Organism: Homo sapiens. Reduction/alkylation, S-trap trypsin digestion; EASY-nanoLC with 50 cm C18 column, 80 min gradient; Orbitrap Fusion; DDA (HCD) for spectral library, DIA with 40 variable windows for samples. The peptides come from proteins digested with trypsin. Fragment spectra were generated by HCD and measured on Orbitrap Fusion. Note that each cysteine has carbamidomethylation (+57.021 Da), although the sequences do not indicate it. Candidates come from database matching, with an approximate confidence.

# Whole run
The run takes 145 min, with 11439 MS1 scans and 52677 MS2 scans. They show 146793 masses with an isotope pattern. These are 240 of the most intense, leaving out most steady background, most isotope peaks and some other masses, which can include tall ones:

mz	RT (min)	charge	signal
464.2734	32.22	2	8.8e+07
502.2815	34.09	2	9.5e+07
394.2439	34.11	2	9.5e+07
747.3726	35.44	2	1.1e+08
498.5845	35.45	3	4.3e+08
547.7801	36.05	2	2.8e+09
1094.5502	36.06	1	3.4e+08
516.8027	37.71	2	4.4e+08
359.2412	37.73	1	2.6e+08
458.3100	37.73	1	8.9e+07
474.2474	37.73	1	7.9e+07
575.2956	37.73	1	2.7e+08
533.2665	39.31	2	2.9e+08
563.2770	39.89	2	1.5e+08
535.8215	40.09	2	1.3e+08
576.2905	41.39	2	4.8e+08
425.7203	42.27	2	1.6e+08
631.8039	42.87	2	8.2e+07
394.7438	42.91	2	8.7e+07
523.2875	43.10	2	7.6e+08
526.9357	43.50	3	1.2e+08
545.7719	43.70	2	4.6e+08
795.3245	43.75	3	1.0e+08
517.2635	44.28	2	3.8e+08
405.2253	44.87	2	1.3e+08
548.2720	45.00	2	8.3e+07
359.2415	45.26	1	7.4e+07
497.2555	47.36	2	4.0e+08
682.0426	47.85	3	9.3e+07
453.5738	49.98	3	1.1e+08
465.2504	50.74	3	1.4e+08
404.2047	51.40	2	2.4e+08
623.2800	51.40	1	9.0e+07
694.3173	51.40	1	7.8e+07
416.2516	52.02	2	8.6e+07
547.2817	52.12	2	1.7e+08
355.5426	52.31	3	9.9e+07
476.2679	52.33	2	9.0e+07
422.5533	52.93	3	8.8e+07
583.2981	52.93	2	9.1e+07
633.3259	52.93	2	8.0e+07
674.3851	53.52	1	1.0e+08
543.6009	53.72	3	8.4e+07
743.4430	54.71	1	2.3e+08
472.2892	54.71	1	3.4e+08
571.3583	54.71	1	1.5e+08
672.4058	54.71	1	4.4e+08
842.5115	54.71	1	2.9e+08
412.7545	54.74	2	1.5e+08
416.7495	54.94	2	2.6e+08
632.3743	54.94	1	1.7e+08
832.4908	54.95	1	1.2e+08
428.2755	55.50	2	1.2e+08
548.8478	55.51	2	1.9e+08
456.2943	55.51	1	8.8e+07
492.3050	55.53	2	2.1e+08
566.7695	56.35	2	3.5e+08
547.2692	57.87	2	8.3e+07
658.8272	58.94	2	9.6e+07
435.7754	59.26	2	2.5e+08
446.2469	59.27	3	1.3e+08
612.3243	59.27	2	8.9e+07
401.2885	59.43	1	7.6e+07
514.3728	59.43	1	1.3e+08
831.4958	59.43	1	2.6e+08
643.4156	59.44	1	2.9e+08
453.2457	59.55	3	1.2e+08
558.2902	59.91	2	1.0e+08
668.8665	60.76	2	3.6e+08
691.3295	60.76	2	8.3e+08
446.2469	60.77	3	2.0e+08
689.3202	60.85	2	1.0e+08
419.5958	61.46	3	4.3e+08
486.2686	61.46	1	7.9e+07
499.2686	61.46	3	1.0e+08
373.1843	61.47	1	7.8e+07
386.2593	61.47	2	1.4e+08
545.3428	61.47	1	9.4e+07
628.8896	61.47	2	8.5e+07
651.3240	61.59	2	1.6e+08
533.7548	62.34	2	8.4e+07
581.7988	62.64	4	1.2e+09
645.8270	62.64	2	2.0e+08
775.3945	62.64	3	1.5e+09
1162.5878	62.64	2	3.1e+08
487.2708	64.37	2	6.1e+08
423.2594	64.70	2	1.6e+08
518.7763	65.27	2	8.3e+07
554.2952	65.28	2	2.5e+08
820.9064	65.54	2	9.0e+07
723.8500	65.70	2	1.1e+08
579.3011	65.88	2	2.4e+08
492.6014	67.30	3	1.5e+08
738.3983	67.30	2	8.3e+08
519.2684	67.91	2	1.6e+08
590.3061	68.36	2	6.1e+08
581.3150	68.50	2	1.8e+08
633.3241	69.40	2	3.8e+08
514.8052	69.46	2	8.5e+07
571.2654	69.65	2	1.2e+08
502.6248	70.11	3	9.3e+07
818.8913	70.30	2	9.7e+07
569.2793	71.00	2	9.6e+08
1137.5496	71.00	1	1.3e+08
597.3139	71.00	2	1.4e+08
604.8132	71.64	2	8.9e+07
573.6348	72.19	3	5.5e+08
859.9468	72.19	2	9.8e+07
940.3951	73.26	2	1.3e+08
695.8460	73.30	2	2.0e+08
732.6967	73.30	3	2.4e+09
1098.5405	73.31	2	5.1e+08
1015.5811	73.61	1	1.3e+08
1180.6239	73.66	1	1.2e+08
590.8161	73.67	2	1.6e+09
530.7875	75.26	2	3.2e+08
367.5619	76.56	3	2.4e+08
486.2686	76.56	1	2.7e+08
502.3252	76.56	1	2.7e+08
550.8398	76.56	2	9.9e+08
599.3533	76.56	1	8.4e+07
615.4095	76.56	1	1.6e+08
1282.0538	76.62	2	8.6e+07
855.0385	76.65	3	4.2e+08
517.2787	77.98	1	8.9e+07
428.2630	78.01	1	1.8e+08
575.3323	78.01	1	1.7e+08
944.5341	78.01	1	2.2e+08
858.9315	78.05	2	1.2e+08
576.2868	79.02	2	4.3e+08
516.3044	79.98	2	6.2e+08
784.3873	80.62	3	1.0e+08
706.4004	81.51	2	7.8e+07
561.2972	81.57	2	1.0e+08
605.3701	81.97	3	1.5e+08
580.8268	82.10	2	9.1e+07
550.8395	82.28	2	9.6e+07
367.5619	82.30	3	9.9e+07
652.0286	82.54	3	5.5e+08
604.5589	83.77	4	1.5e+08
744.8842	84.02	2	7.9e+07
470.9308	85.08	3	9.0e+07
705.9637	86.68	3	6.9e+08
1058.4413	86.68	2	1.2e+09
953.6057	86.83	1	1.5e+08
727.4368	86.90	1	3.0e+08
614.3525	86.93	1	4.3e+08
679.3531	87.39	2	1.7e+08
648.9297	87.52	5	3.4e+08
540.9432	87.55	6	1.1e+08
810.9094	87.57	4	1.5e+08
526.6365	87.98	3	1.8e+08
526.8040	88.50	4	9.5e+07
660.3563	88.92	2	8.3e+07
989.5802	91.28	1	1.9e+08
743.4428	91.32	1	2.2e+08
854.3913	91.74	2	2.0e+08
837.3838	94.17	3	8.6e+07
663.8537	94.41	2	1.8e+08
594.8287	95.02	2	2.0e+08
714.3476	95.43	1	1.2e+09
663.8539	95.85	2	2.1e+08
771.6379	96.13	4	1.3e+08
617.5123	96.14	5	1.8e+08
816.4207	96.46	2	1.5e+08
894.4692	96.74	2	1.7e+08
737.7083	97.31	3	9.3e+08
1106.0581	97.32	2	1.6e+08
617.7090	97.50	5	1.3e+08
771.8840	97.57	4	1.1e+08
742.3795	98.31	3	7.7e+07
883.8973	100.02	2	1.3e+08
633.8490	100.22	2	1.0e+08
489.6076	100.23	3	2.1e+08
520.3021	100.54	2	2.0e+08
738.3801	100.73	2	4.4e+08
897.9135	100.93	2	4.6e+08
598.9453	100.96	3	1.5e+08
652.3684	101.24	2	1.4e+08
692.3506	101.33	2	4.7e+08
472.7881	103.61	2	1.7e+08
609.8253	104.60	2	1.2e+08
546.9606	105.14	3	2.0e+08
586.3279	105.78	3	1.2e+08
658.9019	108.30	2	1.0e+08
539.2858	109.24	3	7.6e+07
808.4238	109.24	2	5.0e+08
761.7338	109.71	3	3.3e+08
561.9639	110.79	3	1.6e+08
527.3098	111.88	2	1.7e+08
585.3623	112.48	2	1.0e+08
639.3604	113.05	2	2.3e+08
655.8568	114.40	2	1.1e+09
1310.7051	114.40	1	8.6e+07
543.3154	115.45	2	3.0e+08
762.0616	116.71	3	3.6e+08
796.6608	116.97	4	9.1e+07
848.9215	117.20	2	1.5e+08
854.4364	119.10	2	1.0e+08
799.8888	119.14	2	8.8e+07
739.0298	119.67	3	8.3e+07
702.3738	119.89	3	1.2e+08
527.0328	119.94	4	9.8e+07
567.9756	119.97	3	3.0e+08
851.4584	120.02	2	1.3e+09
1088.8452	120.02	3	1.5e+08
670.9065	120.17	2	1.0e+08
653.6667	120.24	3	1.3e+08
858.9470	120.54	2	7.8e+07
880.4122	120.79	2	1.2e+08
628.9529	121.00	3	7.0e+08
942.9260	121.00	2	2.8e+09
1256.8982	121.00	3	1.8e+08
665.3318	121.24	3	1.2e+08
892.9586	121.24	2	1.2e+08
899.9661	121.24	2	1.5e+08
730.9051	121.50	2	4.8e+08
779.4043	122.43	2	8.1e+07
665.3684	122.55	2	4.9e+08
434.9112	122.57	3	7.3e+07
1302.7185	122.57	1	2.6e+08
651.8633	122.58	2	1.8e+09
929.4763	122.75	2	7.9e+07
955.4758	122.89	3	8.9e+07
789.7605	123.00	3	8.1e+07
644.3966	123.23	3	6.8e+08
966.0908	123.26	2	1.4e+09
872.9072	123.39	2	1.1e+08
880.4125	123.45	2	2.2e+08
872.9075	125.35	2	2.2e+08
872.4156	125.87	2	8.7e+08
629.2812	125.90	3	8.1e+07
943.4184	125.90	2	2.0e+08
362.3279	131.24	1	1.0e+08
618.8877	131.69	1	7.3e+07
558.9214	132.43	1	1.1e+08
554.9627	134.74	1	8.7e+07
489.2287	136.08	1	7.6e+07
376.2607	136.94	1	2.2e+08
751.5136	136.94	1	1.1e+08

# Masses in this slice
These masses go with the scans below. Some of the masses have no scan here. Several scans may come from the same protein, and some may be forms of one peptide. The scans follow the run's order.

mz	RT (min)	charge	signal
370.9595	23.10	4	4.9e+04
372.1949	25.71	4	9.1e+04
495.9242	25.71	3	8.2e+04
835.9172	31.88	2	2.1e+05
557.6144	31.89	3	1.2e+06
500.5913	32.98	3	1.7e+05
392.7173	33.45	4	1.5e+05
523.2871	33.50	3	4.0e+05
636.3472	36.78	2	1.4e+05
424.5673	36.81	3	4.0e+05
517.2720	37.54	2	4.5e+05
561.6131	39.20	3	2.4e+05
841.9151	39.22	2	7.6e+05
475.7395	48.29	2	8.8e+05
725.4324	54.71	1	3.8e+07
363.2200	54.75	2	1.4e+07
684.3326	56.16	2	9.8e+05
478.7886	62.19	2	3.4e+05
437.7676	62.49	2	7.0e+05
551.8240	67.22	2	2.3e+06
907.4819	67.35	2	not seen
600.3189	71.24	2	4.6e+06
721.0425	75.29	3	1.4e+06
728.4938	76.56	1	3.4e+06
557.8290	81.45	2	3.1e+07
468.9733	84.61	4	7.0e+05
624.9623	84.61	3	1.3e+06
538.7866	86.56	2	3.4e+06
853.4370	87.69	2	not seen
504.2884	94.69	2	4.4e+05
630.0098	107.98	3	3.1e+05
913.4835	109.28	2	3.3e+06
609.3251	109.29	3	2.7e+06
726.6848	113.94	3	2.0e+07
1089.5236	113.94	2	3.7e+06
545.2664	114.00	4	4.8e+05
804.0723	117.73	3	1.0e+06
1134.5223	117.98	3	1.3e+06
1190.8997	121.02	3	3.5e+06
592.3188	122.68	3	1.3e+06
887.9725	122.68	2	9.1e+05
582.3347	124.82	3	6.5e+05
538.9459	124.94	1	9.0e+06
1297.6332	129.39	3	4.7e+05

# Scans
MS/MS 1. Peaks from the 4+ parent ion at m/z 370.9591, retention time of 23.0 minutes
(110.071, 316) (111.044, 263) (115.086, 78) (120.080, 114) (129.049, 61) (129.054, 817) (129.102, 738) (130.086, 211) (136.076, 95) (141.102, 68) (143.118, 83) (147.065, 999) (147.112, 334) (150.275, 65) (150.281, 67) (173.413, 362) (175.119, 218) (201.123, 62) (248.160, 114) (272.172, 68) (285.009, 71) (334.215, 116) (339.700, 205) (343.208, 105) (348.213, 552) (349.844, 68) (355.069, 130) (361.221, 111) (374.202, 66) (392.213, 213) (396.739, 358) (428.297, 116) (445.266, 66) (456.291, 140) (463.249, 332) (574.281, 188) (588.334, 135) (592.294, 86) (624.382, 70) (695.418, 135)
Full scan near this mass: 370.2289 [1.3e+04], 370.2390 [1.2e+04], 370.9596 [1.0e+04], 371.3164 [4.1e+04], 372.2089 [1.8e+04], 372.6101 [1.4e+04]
Candidates, best first:
* KRPLEAPPEAGSTK, 0.99
Peak annotations: y1-H2O 129.102, y1-NH3 130.086, y1 147.112, y2 248.160, b6-NH3 2+ 339.700, b6 2+ 348.213, y4-H2O 374.202, y4 392.213, b7 2+ 396.739, b8 2+ 445.266, y5 463.249, y6-H2O 574.281, y6 592.294, b5 624.382, b6 695.418

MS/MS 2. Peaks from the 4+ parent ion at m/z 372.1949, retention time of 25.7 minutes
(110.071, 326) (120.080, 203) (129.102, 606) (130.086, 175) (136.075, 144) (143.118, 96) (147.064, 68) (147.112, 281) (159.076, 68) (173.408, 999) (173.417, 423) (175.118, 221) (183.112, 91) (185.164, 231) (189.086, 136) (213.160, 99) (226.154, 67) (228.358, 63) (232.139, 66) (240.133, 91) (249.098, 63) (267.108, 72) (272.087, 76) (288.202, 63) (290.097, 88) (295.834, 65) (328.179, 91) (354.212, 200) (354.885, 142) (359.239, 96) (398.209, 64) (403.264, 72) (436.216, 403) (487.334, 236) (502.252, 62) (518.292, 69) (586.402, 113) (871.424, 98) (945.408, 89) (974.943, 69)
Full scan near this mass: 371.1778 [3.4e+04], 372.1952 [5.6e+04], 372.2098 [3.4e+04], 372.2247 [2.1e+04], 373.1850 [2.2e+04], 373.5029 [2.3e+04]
Candidates, best first:
* LVSDSLSEHEKNK, 0.99
Peak annotations: Imm-H 110.071, y1-H2O 129.102, y1-NH3 130.086, y1 147.112, a2 185.164, b2 213.160, int SDS-H2O 272.087, int SDS 290.097, y5 2+ 328.179, y7 2+ 436.216, b5 502.252, y4 518.292, y7 871.424

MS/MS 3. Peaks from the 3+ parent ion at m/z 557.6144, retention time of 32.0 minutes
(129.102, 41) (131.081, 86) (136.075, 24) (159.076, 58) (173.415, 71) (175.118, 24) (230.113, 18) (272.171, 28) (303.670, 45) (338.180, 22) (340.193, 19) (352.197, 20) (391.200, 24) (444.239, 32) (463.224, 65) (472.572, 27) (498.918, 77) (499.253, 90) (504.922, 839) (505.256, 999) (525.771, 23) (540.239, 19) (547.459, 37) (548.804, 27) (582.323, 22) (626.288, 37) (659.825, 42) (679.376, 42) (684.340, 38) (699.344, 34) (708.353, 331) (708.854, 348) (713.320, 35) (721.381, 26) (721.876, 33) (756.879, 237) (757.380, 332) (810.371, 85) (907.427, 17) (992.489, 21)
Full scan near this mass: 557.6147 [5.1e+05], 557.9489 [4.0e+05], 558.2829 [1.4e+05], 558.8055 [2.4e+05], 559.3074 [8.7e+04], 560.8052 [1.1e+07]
Candidates, best first:
* SAPPTRGPPPSYGGSSR, 0.99
Peak annotations: a2 131.081, Imm-Y 136.075, b2 159.076, y1 175.118, y5 463.224, y14 3+ 472.572, y15 3+ 504.922, y15 3+ M+1 505.256, y6 626.288, y13 2+ 659.825, y14-H2O 2+ 699.344, y14 2+ 708.353, y14 2+ M+1 708.854, y7 713.320, y15 2+ 756.879, y15 2+ M+1 757.380, y8 810.371, y9 907.427

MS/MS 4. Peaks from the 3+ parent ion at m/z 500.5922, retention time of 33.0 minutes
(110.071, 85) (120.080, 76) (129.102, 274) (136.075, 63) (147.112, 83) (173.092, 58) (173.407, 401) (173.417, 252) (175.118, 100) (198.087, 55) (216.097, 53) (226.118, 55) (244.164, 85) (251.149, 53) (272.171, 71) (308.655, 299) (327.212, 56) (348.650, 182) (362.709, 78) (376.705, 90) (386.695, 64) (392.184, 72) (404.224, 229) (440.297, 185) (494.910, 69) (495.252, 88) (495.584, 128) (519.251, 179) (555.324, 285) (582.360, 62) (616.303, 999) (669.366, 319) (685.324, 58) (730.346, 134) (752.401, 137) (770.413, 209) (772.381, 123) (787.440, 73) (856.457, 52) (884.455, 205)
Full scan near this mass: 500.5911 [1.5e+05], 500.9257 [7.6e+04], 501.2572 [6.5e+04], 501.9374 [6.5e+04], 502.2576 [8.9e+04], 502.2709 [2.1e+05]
Candidates, best first:
* RVAIDNTNPDAASR, 0.99
Peak annotations: b2-NH3 2+ 120.080, y1 175.118, int NT-H2O 198.087, int NT 216.097, y6 2+ 308.655, b3 327.212, b7-H2O 2+ 376.705, y4 404.224, b4 440.297, prec-NH3 3+ 494.910, y5 519.251, b5 555.324, y6 616.303, b6 669.366, y7 730.346, b7-H2O 752.401, b7 770.413, a8 856.457, b8 884.455

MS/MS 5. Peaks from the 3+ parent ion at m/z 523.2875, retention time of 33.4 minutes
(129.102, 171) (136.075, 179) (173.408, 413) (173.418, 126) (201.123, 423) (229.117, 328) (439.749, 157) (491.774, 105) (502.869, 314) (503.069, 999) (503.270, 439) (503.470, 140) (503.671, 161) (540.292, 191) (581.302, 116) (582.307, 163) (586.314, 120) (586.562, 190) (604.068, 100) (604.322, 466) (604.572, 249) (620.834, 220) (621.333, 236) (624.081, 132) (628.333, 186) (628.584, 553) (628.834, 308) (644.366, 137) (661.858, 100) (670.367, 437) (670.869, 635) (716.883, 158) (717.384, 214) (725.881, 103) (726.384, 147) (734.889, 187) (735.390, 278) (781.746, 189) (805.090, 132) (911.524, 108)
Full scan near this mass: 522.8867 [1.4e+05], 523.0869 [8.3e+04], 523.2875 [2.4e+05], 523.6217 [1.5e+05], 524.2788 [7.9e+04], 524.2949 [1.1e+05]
Candidates, best first:
* VEVNTNSGEIIHKK, 0.90
Peak annotations: y1-H2O 129.102, a2 201.123, b2 229.117, y11 2+ 620.834, y11 2+ M+1 621.333, y12-NH3 2+ 661.858, y12 2+ 670.367, y12 2+ M+1 670.869, y13-H2O 2+ 725.881, y13-H2O 2+ M+1 726.384, y13 2+ 734.889, y13 2+ M+1 735.390, y8 911.524

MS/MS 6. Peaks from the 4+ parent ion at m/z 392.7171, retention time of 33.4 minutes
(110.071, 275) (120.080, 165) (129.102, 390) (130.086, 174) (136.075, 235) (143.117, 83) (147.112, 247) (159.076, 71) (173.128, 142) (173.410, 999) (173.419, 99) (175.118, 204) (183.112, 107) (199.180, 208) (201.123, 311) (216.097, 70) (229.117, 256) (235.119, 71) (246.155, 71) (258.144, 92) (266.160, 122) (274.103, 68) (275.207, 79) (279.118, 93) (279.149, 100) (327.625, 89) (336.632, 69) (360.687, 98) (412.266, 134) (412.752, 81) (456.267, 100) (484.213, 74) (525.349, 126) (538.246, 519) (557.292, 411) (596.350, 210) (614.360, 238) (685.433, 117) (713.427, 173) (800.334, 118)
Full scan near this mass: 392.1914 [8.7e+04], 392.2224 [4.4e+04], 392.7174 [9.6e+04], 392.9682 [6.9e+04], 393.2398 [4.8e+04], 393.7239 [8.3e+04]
Candidates, best first:
* VEVNTNSGEIIHKK, 0.99
Peak annotations: Imm-H 110.071, y1-H2O 129.102, y1-NH3 130.086, y1 147.112, a2 201.123, b2 229.117, int SGE 274.103, y2 275.207, y3 412.266, y7 2+ 412.752, y8 2+ 456.267, y4 525.349

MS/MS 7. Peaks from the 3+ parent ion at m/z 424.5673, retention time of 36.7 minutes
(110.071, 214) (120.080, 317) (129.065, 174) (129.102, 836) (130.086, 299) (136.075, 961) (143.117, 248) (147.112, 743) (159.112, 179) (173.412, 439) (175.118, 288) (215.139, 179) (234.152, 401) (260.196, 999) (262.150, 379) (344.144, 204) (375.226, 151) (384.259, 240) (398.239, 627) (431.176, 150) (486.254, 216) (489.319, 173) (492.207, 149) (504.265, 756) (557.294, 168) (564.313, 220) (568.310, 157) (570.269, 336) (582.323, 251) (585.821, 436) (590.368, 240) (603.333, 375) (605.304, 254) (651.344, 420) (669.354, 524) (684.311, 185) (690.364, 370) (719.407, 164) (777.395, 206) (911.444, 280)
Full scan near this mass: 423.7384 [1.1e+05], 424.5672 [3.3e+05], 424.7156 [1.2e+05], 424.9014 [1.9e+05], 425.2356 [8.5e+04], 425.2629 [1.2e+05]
Candidates, best first:
* TPK[+14.0157]GPSSVEDIK, 0.85
Peak annotations: y1-H2O 129.102, y1-NH3 130.086, y1 147.112, y2 260.196, int VED 344.144, y3 375.226, b4 398.239, int SVED 431.176, y4-H2O 486.254, y4 504.265, b6-H2O 564.313, int PK[+14.0157]GPSS 568.310, b6 582.323, y11 2+ 585.821, y5 603.333, b7-H2O 651.344, b7 669.354, y6 690.364, y7 777.395

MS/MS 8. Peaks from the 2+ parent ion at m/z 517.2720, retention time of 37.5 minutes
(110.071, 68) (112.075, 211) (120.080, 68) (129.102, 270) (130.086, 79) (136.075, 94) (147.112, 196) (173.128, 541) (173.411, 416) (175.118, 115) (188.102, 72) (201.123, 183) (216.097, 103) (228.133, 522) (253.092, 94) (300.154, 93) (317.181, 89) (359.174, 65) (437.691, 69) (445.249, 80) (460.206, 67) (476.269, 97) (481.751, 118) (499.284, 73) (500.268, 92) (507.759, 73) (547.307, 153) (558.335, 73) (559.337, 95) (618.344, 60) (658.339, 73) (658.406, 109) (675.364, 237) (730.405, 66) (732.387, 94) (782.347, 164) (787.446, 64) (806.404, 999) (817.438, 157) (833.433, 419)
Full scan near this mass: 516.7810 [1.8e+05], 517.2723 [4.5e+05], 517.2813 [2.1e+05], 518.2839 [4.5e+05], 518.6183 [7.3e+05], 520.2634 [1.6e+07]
Candidates, best first:
* AK[+27.9949]MQASIEK, 0.90
Peak annotations: y1-H2O 129.102, y1-NH3 130.086, y1 147.112, b2 228.133, b3 359.174, y4 476.269, y8 2+ 481.751, y5 547.307, y6-NH3 658.339, y6 675.364, y7 806.404

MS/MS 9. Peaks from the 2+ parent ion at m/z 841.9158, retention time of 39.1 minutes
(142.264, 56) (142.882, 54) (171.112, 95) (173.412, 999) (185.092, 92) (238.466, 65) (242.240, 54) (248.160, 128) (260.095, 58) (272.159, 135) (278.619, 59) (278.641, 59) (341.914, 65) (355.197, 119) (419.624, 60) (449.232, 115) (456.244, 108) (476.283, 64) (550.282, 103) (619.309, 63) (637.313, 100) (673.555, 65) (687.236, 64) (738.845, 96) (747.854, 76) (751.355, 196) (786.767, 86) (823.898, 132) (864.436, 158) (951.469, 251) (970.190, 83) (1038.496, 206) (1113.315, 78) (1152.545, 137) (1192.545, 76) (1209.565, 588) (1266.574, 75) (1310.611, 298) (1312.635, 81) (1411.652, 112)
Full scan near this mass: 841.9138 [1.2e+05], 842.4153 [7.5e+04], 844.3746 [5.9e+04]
Candidates, best first:
* GLTTTGNSSLNSTSNTK, 0.99
Peak annotations: b2 171.112, y2 248.160, b3 272.159, b4-H2O 355.197, y4 449.232, b5-H2O 456.244, y5 550.282, y6 637.313, y15-H2O 2+ 747.854, y7 751.355, y8 864.436, y9 951.469, y10 1038.496, y11 1152.545, y12-NH3 1192.545, y12 1209.565, y13 1310.611, y14 1411.652

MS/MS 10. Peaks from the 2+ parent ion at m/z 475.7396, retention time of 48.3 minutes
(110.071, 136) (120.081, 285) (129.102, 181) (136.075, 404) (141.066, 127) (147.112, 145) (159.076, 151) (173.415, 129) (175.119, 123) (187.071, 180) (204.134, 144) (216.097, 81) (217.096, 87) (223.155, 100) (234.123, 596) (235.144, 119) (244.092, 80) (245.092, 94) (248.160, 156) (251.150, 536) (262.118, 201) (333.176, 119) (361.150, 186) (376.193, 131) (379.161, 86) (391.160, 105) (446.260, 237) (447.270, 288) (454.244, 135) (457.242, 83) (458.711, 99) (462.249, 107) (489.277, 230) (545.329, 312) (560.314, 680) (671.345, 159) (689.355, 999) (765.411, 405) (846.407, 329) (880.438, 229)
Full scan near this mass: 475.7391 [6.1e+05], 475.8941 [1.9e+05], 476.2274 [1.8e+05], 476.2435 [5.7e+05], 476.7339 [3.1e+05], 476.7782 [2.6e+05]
Candidates, best first:
* NFEALNSR, 0.99
Peak annotations: Imm-F 120.081, y1 175.119, a2 234.123, b2-NH3 245.092, b2 262.118, y3 376.193, b3 391.160, y4 489.277, y5 560.314, y6-H2O 671.345, y6 689.355
Further peaks fit a co-eluting peptide: ADGYVLEGK, charge 2, m/z 476.24; its peaks: y1 147.112, b2 187.071, y2 204.134, b3 244.092, y3 333.176, y4 446.260, y5 545.329, y7 765.411, y8 880.438

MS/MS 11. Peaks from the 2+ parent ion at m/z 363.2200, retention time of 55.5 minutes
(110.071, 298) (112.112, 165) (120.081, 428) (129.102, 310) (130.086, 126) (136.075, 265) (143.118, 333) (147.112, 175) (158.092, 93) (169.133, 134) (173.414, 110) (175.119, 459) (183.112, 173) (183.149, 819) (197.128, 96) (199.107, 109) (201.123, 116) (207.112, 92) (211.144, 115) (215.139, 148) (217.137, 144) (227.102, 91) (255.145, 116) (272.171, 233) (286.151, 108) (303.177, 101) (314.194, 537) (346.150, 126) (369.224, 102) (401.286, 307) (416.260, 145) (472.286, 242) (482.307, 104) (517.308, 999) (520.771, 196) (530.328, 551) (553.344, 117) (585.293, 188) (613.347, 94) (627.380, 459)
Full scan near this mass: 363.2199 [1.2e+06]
Candidates, best first:
* ATALPPR, 0.90
Peak annotations: y1-NH3 158.092, y1 175.119, y2-NH3 255.145, y2 272.171, y3 369.224, y4 482.307, y5 553.344

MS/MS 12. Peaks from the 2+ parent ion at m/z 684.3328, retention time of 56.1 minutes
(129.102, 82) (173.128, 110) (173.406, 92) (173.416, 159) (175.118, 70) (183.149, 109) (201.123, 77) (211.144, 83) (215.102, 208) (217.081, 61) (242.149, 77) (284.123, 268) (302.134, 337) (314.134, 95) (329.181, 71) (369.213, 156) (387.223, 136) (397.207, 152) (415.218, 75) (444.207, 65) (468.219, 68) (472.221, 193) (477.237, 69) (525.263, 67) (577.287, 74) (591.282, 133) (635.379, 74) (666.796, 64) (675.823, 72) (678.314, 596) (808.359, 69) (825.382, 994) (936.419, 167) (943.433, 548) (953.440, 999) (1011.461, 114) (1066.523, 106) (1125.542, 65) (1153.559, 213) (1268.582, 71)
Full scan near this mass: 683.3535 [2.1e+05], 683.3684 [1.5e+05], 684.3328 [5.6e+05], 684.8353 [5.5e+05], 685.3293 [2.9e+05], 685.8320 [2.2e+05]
Candidates, best first:
* VDSIQFSNTSNR, 0.99
Peak annotations: int SI-CO 173.128, y1 175.118, int SI 201.123, b2 215.102, int IQ 242.149, b3-H2O 284.123, b3 302.134, int SIQ 329.181, a4 387.223, b4-H2O 397.207, b4 415.218, int DSIQ 444.207, y8-H2O 2+ 468.219, y4 477.237, b5-H2O 525.263, y10 2+ 577.287, y5 591.282, y6 678.314, y7-NH3 808.359, y7 825.382, y8-NH3 936.419, y8 953.440, y9 1066.523, y10 1153.559, y11 1268.582

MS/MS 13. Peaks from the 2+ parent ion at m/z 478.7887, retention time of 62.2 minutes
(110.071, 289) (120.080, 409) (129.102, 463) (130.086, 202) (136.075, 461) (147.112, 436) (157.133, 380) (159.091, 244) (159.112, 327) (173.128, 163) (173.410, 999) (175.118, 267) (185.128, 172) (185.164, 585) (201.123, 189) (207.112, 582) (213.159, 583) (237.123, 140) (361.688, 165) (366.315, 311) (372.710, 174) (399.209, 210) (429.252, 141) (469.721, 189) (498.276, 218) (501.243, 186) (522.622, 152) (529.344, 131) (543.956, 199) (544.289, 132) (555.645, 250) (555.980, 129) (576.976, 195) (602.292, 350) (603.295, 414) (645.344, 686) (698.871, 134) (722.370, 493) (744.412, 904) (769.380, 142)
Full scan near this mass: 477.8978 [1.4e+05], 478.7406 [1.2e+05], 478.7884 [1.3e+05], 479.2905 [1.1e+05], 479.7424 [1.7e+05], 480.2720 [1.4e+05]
Candidates, best first:
* VLVFVHSR, 0.99
Peak annotations: Imm-H 110.071, Imm-F 120.080, y1 175.118, a2 185.164, b2 213.159, y6 2+ 372.710, y3 399.209, y7 2+ 429.252, y4 498.276, y5 645.344, y6 744.412

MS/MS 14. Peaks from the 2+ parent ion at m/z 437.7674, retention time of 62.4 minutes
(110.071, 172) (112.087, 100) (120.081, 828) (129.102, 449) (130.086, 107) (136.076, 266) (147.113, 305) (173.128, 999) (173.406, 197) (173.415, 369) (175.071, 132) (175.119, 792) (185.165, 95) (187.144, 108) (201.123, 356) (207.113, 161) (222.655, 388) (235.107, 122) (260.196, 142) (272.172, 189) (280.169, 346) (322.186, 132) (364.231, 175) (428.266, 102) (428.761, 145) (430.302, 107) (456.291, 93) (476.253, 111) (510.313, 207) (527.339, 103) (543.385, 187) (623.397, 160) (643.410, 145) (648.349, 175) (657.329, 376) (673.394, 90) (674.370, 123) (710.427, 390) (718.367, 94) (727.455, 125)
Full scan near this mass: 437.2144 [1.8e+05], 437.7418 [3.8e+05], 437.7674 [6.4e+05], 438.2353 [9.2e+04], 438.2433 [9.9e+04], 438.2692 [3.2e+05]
Candidates, best first:
* FSIVRPR, 0.99
Peak annotations: Imm-R-NH3 112.087, Imm-F 120.081, y1 175.119, a2 207.113, b2 235.107, y2 272.172, y6 2+ 364.231, prec-H2O 2+ 428.761, int SIVR 456.291, y4-NH3 510.313, y4 527.339, y5-NH3 623.397, y6-NH3 710.427, y6 727.455

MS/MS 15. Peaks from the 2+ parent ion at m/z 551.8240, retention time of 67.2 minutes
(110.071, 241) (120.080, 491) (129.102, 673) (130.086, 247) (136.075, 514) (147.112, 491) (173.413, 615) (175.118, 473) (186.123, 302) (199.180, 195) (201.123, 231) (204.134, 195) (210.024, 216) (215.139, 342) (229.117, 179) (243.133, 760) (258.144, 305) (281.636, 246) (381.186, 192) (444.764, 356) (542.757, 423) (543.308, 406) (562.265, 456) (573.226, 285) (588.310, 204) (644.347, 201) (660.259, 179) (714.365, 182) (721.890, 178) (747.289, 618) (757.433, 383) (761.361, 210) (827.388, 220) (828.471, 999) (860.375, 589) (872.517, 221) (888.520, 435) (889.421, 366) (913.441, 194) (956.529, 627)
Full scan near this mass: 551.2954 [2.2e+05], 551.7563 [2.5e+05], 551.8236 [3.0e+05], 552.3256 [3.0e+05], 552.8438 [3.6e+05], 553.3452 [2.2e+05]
Candidates, best first:
* YIRPNIAQK, 0.99
Peak annotations: y1-H2O 129.102, y1-NH3 130.086, Imm-Y 136.075, y1 147.112, y2-NH3 258.144, prec-NH3 2+ 543.308, b5 644.347, b6 757.433, b7 828.471, b8 956.529

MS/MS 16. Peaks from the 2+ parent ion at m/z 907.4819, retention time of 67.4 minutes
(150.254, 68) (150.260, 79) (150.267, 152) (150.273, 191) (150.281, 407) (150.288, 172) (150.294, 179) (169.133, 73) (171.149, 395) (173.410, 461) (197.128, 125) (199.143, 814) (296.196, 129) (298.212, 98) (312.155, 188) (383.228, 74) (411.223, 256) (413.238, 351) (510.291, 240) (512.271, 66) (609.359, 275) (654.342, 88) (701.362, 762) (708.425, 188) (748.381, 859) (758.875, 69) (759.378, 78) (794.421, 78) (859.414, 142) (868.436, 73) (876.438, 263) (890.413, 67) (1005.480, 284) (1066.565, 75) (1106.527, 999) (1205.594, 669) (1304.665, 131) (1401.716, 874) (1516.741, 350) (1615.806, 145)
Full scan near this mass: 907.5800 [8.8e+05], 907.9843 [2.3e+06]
Candidates, best first:
* VVVDPVVTEQPSTSSAAK, 0.99
Peak annotations: int PV-CO 169.133, a2 171.149, int PV 197.128, b2 199.143, int PVV 296.196, b3 298.212, int VDP 312.155, int VVDP 411.223, b4 413.238, b5 510.291, b6 609.359, int PVVTEQ 654.342, y14 2+ 701.362, b7 708.425, y8 748.381, y15 2+ 758.875, y15 2+ M+1 759.378, y9-NH3 859.414, y9 876.438, y10 1005.480, b10 1066.565, y11 1106.527, y12 1205.594, y13 1304.665, y14 1401.716, y15 1516.741, y16 1615.806

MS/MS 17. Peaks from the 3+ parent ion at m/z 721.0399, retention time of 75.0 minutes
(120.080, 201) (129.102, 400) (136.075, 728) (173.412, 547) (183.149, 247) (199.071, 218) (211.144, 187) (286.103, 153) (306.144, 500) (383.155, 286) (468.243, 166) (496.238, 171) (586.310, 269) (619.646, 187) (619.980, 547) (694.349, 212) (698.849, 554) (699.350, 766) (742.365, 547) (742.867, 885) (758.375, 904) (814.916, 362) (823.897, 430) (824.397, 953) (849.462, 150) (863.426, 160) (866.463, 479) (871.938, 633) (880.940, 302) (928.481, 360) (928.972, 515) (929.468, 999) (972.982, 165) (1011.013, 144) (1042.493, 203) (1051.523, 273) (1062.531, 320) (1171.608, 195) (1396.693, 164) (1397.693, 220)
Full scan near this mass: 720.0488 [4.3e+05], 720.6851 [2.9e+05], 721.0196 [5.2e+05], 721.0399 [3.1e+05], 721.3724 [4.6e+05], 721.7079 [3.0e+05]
Candidates, best first:
* AAYLNLSQEPAHPAMALHAR, 0.90
Peak annotations: Imm-Y 136.075, b3 306.144, y11 2+ 586.310, y14 2+ 758.375, y15 2+ 814.916, b16-H2O 2+ 824.397, y16-NH3 2+ 863.426, y8 866.463, y16 2+ 871.938, b17-H2O 2+ 880.940, y17 2+ 928.481, y11 1171.608

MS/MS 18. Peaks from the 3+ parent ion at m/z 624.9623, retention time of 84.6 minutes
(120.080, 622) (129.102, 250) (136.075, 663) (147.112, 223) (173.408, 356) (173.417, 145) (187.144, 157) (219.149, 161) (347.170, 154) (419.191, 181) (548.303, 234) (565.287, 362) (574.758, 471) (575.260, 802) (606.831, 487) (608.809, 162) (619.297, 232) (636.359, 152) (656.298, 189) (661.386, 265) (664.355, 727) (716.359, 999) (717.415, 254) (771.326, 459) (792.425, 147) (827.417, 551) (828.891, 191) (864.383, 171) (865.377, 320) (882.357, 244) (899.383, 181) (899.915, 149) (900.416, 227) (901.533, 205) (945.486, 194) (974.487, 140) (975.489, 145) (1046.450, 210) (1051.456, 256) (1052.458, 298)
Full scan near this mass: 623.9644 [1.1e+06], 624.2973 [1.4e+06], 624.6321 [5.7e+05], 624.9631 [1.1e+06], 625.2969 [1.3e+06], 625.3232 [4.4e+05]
Candidates, best first:
* RGFGFVYFQN[+0.9840]HDAADK, 0.90
Peak annotations: Imm-F 120.080, y1-H2O 129.102, Imm-Y 136.075, y1 147.112, b5 565.287, a6 636.359, y6 656.298, b6 664.355, y7 771.326, b7 827.417, y8-NH3 882.357, y8 899.383, b8 974.487, b8 M+1 975.489, y9 1046.450

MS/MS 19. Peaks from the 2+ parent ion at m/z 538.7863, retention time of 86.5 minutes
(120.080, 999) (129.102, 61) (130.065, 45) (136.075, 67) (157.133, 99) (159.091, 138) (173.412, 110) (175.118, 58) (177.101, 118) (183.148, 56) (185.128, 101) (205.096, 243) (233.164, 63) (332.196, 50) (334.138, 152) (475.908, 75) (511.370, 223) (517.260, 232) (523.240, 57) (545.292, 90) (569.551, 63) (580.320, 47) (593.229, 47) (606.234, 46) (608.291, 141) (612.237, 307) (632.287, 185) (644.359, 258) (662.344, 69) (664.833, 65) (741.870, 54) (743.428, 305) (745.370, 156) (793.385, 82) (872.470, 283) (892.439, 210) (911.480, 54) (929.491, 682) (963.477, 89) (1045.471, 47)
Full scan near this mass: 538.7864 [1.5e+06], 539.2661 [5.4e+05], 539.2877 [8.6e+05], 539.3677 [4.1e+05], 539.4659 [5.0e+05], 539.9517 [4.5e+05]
Candidates, best first:
* LAFLDPDTGK, 0.99
Peak annotations: Imm-F 120.080, y1-H2O 129.102, a2 157.133, b2 185.128, b3 332.196, y5 517.260, y6 632.287, y7 745.370, y8 892.439, y9 963.477

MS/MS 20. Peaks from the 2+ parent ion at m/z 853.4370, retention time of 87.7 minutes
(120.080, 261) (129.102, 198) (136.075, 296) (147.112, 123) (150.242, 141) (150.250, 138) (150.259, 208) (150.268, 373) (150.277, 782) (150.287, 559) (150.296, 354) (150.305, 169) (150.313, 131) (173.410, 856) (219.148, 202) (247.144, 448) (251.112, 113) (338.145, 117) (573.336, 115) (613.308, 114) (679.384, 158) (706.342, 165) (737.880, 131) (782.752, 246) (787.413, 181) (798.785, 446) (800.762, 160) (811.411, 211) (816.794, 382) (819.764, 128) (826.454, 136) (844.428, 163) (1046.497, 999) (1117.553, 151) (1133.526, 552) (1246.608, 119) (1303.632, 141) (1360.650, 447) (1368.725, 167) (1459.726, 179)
Candidates, best first:
* VFVGGLSPDTSEEQIK, 0.90
Peak annotations: Imm-F 120.080, y1-H2O 129.102, y1 147.112, a2 219.148, b2 247.144, b6 573.336, prec-H2O 2+ 844.428, y9 1046.497, y10 1133.526, y11 1246.608, y12 1303.632, y13 1360.650, y14 1459.726

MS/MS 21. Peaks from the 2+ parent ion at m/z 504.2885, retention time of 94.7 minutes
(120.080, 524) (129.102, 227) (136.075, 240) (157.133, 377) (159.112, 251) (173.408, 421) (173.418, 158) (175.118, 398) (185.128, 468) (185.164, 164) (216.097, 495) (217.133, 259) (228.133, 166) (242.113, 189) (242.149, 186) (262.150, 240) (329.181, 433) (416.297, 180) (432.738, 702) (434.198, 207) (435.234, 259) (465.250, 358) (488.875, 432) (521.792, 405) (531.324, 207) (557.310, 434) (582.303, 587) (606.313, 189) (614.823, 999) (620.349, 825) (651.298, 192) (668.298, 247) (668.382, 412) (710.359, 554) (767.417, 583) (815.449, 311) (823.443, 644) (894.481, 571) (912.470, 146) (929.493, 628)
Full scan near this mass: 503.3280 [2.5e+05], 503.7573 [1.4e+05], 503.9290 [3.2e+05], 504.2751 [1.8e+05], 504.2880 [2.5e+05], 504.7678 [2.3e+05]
Candidates, best first:
* IALQFPYR, 0.99
Peak annotations: Imm-F 120.080, Imm-Y 136.075, a2 157.133, y1 175.118, b2 185.128, y3 435.234, y4 582.303, y5 710.359, b7-H2O 815.449, y6 823.443, y7 894.481

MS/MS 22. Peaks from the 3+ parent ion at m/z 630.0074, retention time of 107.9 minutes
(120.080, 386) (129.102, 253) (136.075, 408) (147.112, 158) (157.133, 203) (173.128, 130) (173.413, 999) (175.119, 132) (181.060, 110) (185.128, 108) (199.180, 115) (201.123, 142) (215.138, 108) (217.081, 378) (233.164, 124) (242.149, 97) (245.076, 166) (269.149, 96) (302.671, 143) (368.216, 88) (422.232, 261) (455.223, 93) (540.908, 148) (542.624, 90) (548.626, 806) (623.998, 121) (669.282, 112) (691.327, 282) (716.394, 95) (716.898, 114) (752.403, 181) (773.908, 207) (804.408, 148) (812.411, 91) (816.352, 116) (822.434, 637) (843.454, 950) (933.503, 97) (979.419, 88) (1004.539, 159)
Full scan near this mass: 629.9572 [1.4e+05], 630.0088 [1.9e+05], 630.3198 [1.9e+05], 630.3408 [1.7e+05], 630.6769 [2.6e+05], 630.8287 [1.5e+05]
Candidates, best first:
* ALYEDVILQPGTQEALK, 0.90
Peak annotations: y1-H2O 129.102, Imm-Y 136.075, y1 147.112, a2 157.133, b2 185.128, y8 2+ 422.232, prec-H2O 3+ 623.998, b6 691.327, b7 804.408, y8 843.454

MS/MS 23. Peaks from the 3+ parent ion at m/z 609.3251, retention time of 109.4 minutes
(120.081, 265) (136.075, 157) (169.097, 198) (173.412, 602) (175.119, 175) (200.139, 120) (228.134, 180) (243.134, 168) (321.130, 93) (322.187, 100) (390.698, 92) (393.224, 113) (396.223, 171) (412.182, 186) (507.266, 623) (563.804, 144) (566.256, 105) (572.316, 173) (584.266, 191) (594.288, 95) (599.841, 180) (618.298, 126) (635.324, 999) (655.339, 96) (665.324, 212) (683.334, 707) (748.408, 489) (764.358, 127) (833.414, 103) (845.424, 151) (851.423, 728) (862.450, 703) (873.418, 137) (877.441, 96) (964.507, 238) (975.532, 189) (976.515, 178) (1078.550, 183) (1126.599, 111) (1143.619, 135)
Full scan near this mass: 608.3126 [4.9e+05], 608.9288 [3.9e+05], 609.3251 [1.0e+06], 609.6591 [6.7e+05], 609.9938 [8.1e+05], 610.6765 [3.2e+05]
Candidates, best first:
* APGEQTVPALNLQNAFR, 0.98
Peak annotations: Imm-F 120.081, b2 169.097, y1 175.119, int LN-CO 200.139, int LN 228.134, y2 322.187, y3 393.224, int PALN 396.223, int PGEQ 412.182, y4 507.266, y10-NH3 2+ 563.804, b6-H2O 566.256, y10 2+ 572.316, b6 584.266, y5-NH3 618.298, y5 635.324, a7 655.339, b7-H2O 665.324, b7 683.334, y6 748.408, b9-H2O 833.414, y7-NH3 845.424, b9 851.423, y7 862.450, b10 964.507, y8 975.532, b11 1078.550, y10-NH3 1126.599, y10 1143.619

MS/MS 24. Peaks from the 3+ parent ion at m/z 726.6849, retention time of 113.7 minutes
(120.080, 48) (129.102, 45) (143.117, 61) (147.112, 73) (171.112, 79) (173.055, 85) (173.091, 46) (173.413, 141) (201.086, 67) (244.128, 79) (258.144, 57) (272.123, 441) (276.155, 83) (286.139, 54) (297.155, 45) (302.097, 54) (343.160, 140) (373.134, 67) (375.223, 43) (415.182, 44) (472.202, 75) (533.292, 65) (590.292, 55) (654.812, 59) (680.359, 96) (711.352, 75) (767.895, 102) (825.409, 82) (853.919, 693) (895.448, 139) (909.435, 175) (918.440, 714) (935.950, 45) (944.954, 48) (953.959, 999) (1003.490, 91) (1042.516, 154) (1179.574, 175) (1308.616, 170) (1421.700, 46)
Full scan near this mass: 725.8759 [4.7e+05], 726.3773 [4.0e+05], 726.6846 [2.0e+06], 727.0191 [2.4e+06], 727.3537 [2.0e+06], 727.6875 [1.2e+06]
Candidates, best first:
* GDVAEGDLIEHFSQFGTVEK, 0.99
Peak annotations: Imm-F 120.080, y1-H2O 129.102, int VA-CO 143.117, y1 147.112, int VA 171.112, b2 173.055, int AE-CO 173.091, int AE 201.086, a3 244.128, y2-H2O 258.144, b3 272.123, y2 276.155, int DVA 286.139, int EGD 302.097, b4 343.160, int AEGD 373.134, y3 375.223, int DVAE 415.182, b5 472.202, y5 533.292, y10 2+ 590.292, y11 2+ 654.812, y6 680.359, y12 2+ 711.352, y13 2+ 767.895, y14 2+ 825.409, y15 2+ 853.919, y8 895.448, y16-H2O 2+ 909.435, y16 2+ 918.440, y17-H2O 2+ 944.954, y17 2+ 953.959, y18 2+ 1003.490, y9 1042.516, y10 1179.574, y11 1308.616, y12 1421.700

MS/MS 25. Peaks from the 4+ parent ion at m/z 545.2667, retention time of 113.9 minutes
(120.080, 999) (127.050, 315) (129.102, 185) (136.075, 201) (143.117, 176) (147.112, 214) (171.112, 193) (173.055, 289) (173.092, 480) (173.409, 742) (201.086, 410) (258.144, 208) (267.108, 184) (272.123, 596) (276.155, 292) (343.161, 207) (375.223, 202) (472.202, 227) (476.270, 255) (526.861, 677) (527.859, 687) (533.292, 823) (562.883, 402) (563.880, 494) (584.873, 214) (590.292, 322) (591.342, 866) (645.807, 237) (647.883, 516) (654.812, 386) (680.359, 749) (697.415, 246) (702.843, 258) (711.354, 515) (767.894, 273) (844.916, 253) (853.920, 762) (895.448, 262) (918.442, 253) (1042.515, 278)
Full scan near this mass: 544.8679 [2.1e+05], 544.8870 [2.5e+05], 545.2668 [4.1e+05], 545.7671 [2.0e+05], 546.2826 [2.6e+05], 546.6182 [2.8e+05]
The same neutral mass as scan 24, at another charge and at about the same time. Recurring here: scan 24's y8, y9, y10 2+, y11 2+, y12 2+, y13 2+, y15 2+ and y16 2+.
Candidates, best first:
* GDVAEGDLIEHFSQFGTVEK, 0.99
Peak annotations: Imm-F 120.080, y1-H2O 129.102, int VA-CO 143.117, y1 147.112, int VA 171.112, b2 173.055, int AE-CO 173.092, int AE 201.086, y2-H2O 258.144, int EH 267.108, b3 272.123, y2 276.155, b4 343.161, y3 375.223, b5 472.202, y4 476.270, y5 533.292, y10 2+ 590.292, y11-H2O 2+ 645.807, y11 2+ 654.812, y6 680.359, y12-NH3 2+ 702.843, y12 2+ 711.354, y13 2+ 767.894, y15-H2O 2+ 844.916, y15 2+ 853.920, y8 895.448, y16 2+ 918.442, y9 1042.515

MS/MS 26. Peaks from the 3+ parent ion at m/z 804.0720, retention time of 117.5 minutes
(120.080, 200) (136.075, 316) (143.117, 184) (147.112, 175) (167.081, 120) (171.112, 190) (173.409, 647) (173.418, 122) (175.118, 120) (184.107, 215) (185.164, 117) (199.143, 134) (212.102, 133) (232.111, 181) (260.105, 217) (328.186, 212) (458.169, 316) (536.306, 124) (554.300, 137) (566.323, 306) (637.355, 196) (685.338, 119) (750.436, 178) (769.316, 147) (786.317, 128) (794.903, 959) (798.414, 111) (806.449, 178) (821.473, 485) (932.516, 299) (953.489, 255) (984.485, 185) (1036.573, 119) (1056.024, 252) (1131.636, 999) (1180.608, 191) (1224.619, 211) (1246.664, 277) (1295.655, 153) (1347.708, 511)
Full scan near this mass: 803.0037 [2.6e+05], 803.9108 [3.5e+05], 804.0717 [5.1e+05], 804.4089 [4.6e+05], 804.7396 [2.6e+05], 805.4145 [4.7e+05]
Candidates, best first:
* GLEPERIIGATDSSGELMFLM[+15.9949]K, 0.85
Peak annotations: Imm-F 120.080, a2 143.117, y1 147.112, b2 171.112, y4 554.300, y5 685.338, y8 984.485, b10 1036.573, y19 2+ 1056.024
Further peaks fit a co-eluting peptide: QMTDPNVALTFLEK, charge 2, m/z 803.91; its peaks: b2 260.105, y4 536.306, y5 637.355, y6 750.436, y7 821.473, y10 1131.636, y11 1246.664, y12 1347.708

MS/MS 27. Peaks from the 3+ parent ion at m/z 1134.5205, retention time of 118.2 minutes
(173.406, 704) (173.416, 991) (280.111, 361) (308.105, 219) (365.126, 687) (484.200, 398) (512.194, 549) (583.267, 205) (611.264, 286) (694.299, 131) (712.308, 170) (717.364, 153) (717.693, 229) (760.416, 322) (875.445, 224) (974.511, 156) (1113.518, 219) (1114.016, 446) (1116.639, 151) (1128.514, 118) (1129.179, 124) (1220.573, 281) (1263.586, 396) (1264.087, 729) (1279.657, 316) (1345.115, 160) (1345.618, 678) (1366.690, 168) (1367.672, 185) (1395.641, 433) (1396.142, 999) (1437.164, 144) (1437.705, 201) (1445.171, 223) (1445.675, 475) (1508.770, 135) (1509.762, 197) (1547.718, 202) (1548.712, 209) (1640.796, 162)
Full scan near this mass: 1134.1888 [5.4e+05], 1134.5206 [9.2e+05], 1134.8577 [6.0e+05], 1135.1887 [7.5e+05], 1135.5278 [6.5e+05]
Candidates, best first:
* CFGFVTYSN[+0.9840]VEEADAAMAASPHAVDGNTVELK, 0.65
Peak annotations: a2 280.111, b2 308.105, b3 365.126, a4 484.200, b4 512.194, a5 583.267, b5 611.264, b6-H2O 694.299, b6 712.308, y7 760.416, y8 875.445, y9 974.511, y22 2+ 1113.518, y22 2+ M+1 1114.016, prec-H2O 3+ 1128.514, y24 2+ 1220.573, y25 2+ 1264.087, y12 1279.657, y26 2+ 1345.618, y13 1366.690, y27 2+ 1396.142, y28-NH3 2+ 1437.164, y28 2+ 1445.675, y15 1508.770, y15 M+1 1509.762, y30 2+ 1547.718

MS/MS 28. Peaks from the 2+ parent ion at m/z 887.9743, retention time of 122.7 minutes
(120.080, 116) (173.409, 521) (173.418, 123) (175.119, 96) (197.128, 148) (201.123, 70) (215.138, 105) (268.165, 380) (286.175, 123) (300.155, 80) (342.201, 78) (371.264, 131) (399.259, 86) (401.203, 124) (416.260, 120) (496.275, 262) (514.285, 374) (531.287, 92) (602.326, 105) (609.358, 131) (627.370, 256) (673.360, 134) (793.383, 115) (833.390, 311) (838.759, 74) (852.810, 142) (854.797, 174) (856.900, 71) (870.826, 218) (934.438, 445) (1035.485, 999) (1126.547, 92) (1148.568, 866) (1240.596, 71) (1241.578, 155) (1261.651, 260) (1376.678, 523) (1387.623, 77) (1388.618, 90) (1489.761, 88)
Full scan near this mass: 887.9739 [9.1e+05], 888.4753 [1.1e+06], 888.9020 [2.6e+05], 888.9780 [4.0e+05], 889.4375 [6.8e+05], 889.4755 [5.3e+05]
Candidates, best first:
* LTAIDILTTCAADIQR, 0.99
Peak annotations: y1 175.119, b2-H2O 197.128, b2 215.138, b3-H2O 268.165, b3 286.175, int AID 300.155, int IDI 342.201, a4 371.264, b4 399.259, int TAID 401.203, y3 416.260, b5-H2O 496.275, b5 514.285, y4 531.287, y5 602.326, b6-H2O 609.358, b6 627.370, y6 673.360, y7 833.390, y8 934.438, y9 1035.485, y10 1148.568, y11 1261.651, y12 1376.678, y13 1489.761

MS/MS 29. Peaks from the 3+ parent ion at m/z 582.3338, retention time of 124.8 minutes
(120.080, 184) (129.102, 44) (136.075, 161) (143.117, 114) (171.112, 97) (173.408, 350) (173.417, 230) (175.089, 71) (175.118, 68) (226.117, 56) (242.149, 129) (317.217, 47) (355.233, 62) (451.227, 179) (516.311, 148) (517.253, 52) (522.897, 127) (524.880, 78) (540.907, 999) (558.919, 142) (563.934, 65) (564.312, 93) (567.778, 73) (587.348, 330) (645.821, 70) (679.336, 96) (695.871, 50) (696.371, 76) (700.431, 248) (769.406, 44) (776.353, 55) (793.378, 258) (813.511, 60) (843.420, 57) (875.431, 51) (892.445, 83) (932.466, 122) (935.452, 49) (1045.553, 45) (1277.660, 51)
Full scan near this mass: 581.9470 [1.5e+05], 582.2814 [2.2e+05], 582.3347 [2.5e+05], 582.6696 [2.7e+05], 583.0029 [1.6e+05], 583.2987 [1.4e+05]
Candidates, best first:
* GLALLN[+0.9840]GEYLLAAQLGK, 0.95
Peak annotations: y1-H2O 129.102, Imm-Y 136.075, a2 143.117, b2 171.112, b3 242.149, y3 317.217, b4 355.233, y5 516.311, y6 587.348, y7 700.431, b8 769.406, y8 813.511, b9 932.466, b10 1045.553, y12 1277.660

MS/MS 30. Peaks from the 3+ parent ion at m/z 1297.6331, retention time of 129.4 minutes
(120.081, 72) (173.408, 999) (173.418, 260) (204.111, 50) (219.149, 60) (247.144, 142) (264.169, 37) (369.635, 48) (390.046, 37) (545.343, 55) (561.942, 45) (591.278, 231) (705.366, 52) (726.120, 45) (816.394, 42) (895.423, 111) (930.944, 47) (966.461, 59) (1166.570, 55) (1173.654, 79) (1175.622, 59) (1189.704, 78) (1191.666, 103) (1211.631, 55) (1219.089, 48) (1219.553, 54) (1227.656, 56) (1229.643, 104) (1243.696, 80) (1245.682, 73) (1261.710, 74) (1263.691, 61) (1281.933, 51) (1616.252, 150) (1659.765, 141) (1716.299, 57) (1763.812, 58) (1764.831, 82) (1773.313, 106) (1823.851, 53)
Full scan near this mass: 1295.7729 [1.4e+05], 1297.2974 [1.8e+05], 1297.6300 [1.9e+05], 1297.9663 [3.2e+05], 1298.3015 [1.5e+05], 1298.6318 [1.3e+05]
Candidates, best first:
* VFVGGLSPDTSEEQIKEYFGAFGEIEN[+0.9840]IELPMDTK, 0.50
Peak annotations: Imm-F 120.081, a2 219.149, b2 247.144, y5 591.278, y20 2+ 1166.570, y28 2+ 1616.252, y29 2+ 1659.765, y30 2+ 1716.299, y16 1764.831, y32 2+ 1773.313

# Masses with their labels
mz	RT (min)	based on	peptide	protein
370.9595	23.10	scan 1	KRPLEAPPEAGSTK	NOVA1
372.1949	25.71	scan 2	LVSDSLSEHEKNK	ZFR
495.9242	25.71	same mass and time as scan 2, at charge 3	LVSDSLSEHEKNK	ZFR
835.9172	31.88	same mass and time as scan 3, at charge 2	SAPPTRGPPPSYGGSSR	RBMX
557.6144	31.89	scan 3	SAPPTRGPPPSYGGSSR	RBMX
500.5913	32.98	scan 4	RVAIDNTNPDAASR	PNKP
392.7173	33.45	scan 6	VEVNTNSGEIIHKK	PHIP
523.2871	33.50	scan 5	VEVNTNSGEIIHKK	PHIP
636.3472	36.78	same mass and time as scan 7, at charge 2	TPK[+14.0157]GPSSVEDIK	NPM1
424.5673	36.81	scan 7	TPK[+14.0157]GPSSVEDIK	NPM1
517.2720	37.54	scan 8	AK[+27.9949]MQASIEK	NPM1
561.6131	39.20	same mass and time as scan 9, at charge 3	GLTTTGNSSLNSTSNTK	ZFR
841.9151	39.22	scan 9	GLTTTGNSSLNSTSNTK	ZFR
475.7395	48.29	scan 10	NFEALNSR	CHD3
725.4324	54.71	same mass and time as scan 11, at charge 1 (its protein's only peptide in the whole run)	ATALPPR	S1PR3 (rests on one peptide)
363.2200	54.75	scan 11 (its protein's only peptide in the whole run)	ATALPPR	S1PR3 (rests on one peptide)
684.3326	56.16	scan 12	VDSIQFSNTSNR	PHIP
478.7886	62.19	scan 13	VLVFVHSR	SNRNP200
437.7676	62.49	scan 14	FSIVRPR	XRN2
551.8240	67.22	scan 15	YIRPNIAQK	SUPT16H
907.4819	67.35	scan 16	VVVDPVVTEQPSTSSAAK	PHIP
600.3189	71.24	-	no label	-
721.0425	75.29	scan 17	AAYLNLSQEPAHPAMALHAR	CHD3
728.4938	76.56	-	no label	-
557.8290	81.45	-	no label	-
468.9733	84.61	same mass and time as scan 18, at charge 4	RGFGFVYFQN[+0.9840]HDAADK	HNRNPA0
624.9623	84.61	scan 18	RGFGFVYFQN[+0.9840]HDAADK	HNRNPA0
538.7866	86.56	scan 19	LAFLDPDTGK	PHIP
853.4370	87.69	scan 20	VFVGGLSPDTSEEQIK	HNRNPDL
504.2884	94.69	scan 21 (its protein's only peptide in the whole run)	IALQFPYR	KDM1B (rests on one peptide)
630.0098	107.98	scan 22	ALYEDVILQPGTQEALK	EP400
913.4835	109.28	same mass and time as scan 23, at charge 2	APGEQTVPALNLQNAFR	SUPT16H
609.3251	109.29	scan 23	APGEQTVPALNLQNAFR	SUPT16H
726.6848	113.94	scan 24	GDVAEGDLIEHFSQFGTVEK	HNRNPA0
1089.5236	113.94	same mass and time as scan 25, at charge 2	GDVAEGDLIEHFSQFGTVEK	HNRNPA0
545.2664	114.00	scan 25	GDVAEGDLIEHFSQFGTVEK	HNRNPA0
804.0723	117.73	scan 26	GLEPERIIGATDSSGELMFLM[+15.9949]K	CBX1
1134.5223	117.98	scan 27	CFGFVTYSN[+0.9840]VEEADAAMAASPHAVDGNTVELK (uncertain)	HNRNPA0, if the peptide is right
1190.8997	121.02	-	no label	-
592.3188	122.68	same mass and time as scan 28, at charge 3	LTAIDILTTCAADIQR	SNRNP200
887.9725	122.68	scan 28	LTAIDILTTCAADIQR	SNRNP200
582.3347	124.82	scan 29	GLALLN[+0.9840]GEYLLAAQLGK	WDR18
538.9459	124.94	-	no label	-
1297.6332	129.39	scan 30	VFVGGLSPDTSEEQIKEYFGAFGEIEN[+0.9840]IELPMDTK (only a guess)	HNRNPDL, if the peptide is right

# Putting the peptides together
- Scans 2 and 9: 2 peptides of Zinc finger RNA-binding protein (ZFR, Q96KR1). These scans cover residues 468-484 and 757-769 of its 1074 residues.
- Scans 5, 6, 12, 16 and 19: 4 peptides of PH-interacting protein (PHIP, Q8WWQ0). These scans cover residues 368-379, 1023-1032, 1511-1528 and 1645-1658 of its 1821 residues.
- Scans 7 and 8: 2 peptides of Nucleophosmin (NPM1, P06748). These scans cover residues 237-257 of its 294 residues.
- Scans 10 and 17: 2 peptides of Chromodomain-helicase-DNA-binding protein 3 (CHD3, Q12873). These scans cover residues 1003-1010 and 1813-1832 of its 2000 residues.
- Scans 13 and 28: 2 peptides of U5 small nuclear ribonucleoprotein 200 kDa helicase (SNRNP200, O75643). These scans cover residues 721-728 and 1571-1586 of its 2136 residues.
- Scans 15 and 23: 2 peptides of FACT complex subunit SPT16 (SUPT16H, Q9Y5B9). These scans cover residues 607-623 and 666-674 of its 1047 residues.
- Scans 18, 24 and 25: 2 peptides of Heterogeneous nuclear ribonucleoprotein A0 (HNRNPA0, Q13151). These scans cover residues 107-126 and 139-154 of its 305 residues. Scan 27 may belong here too.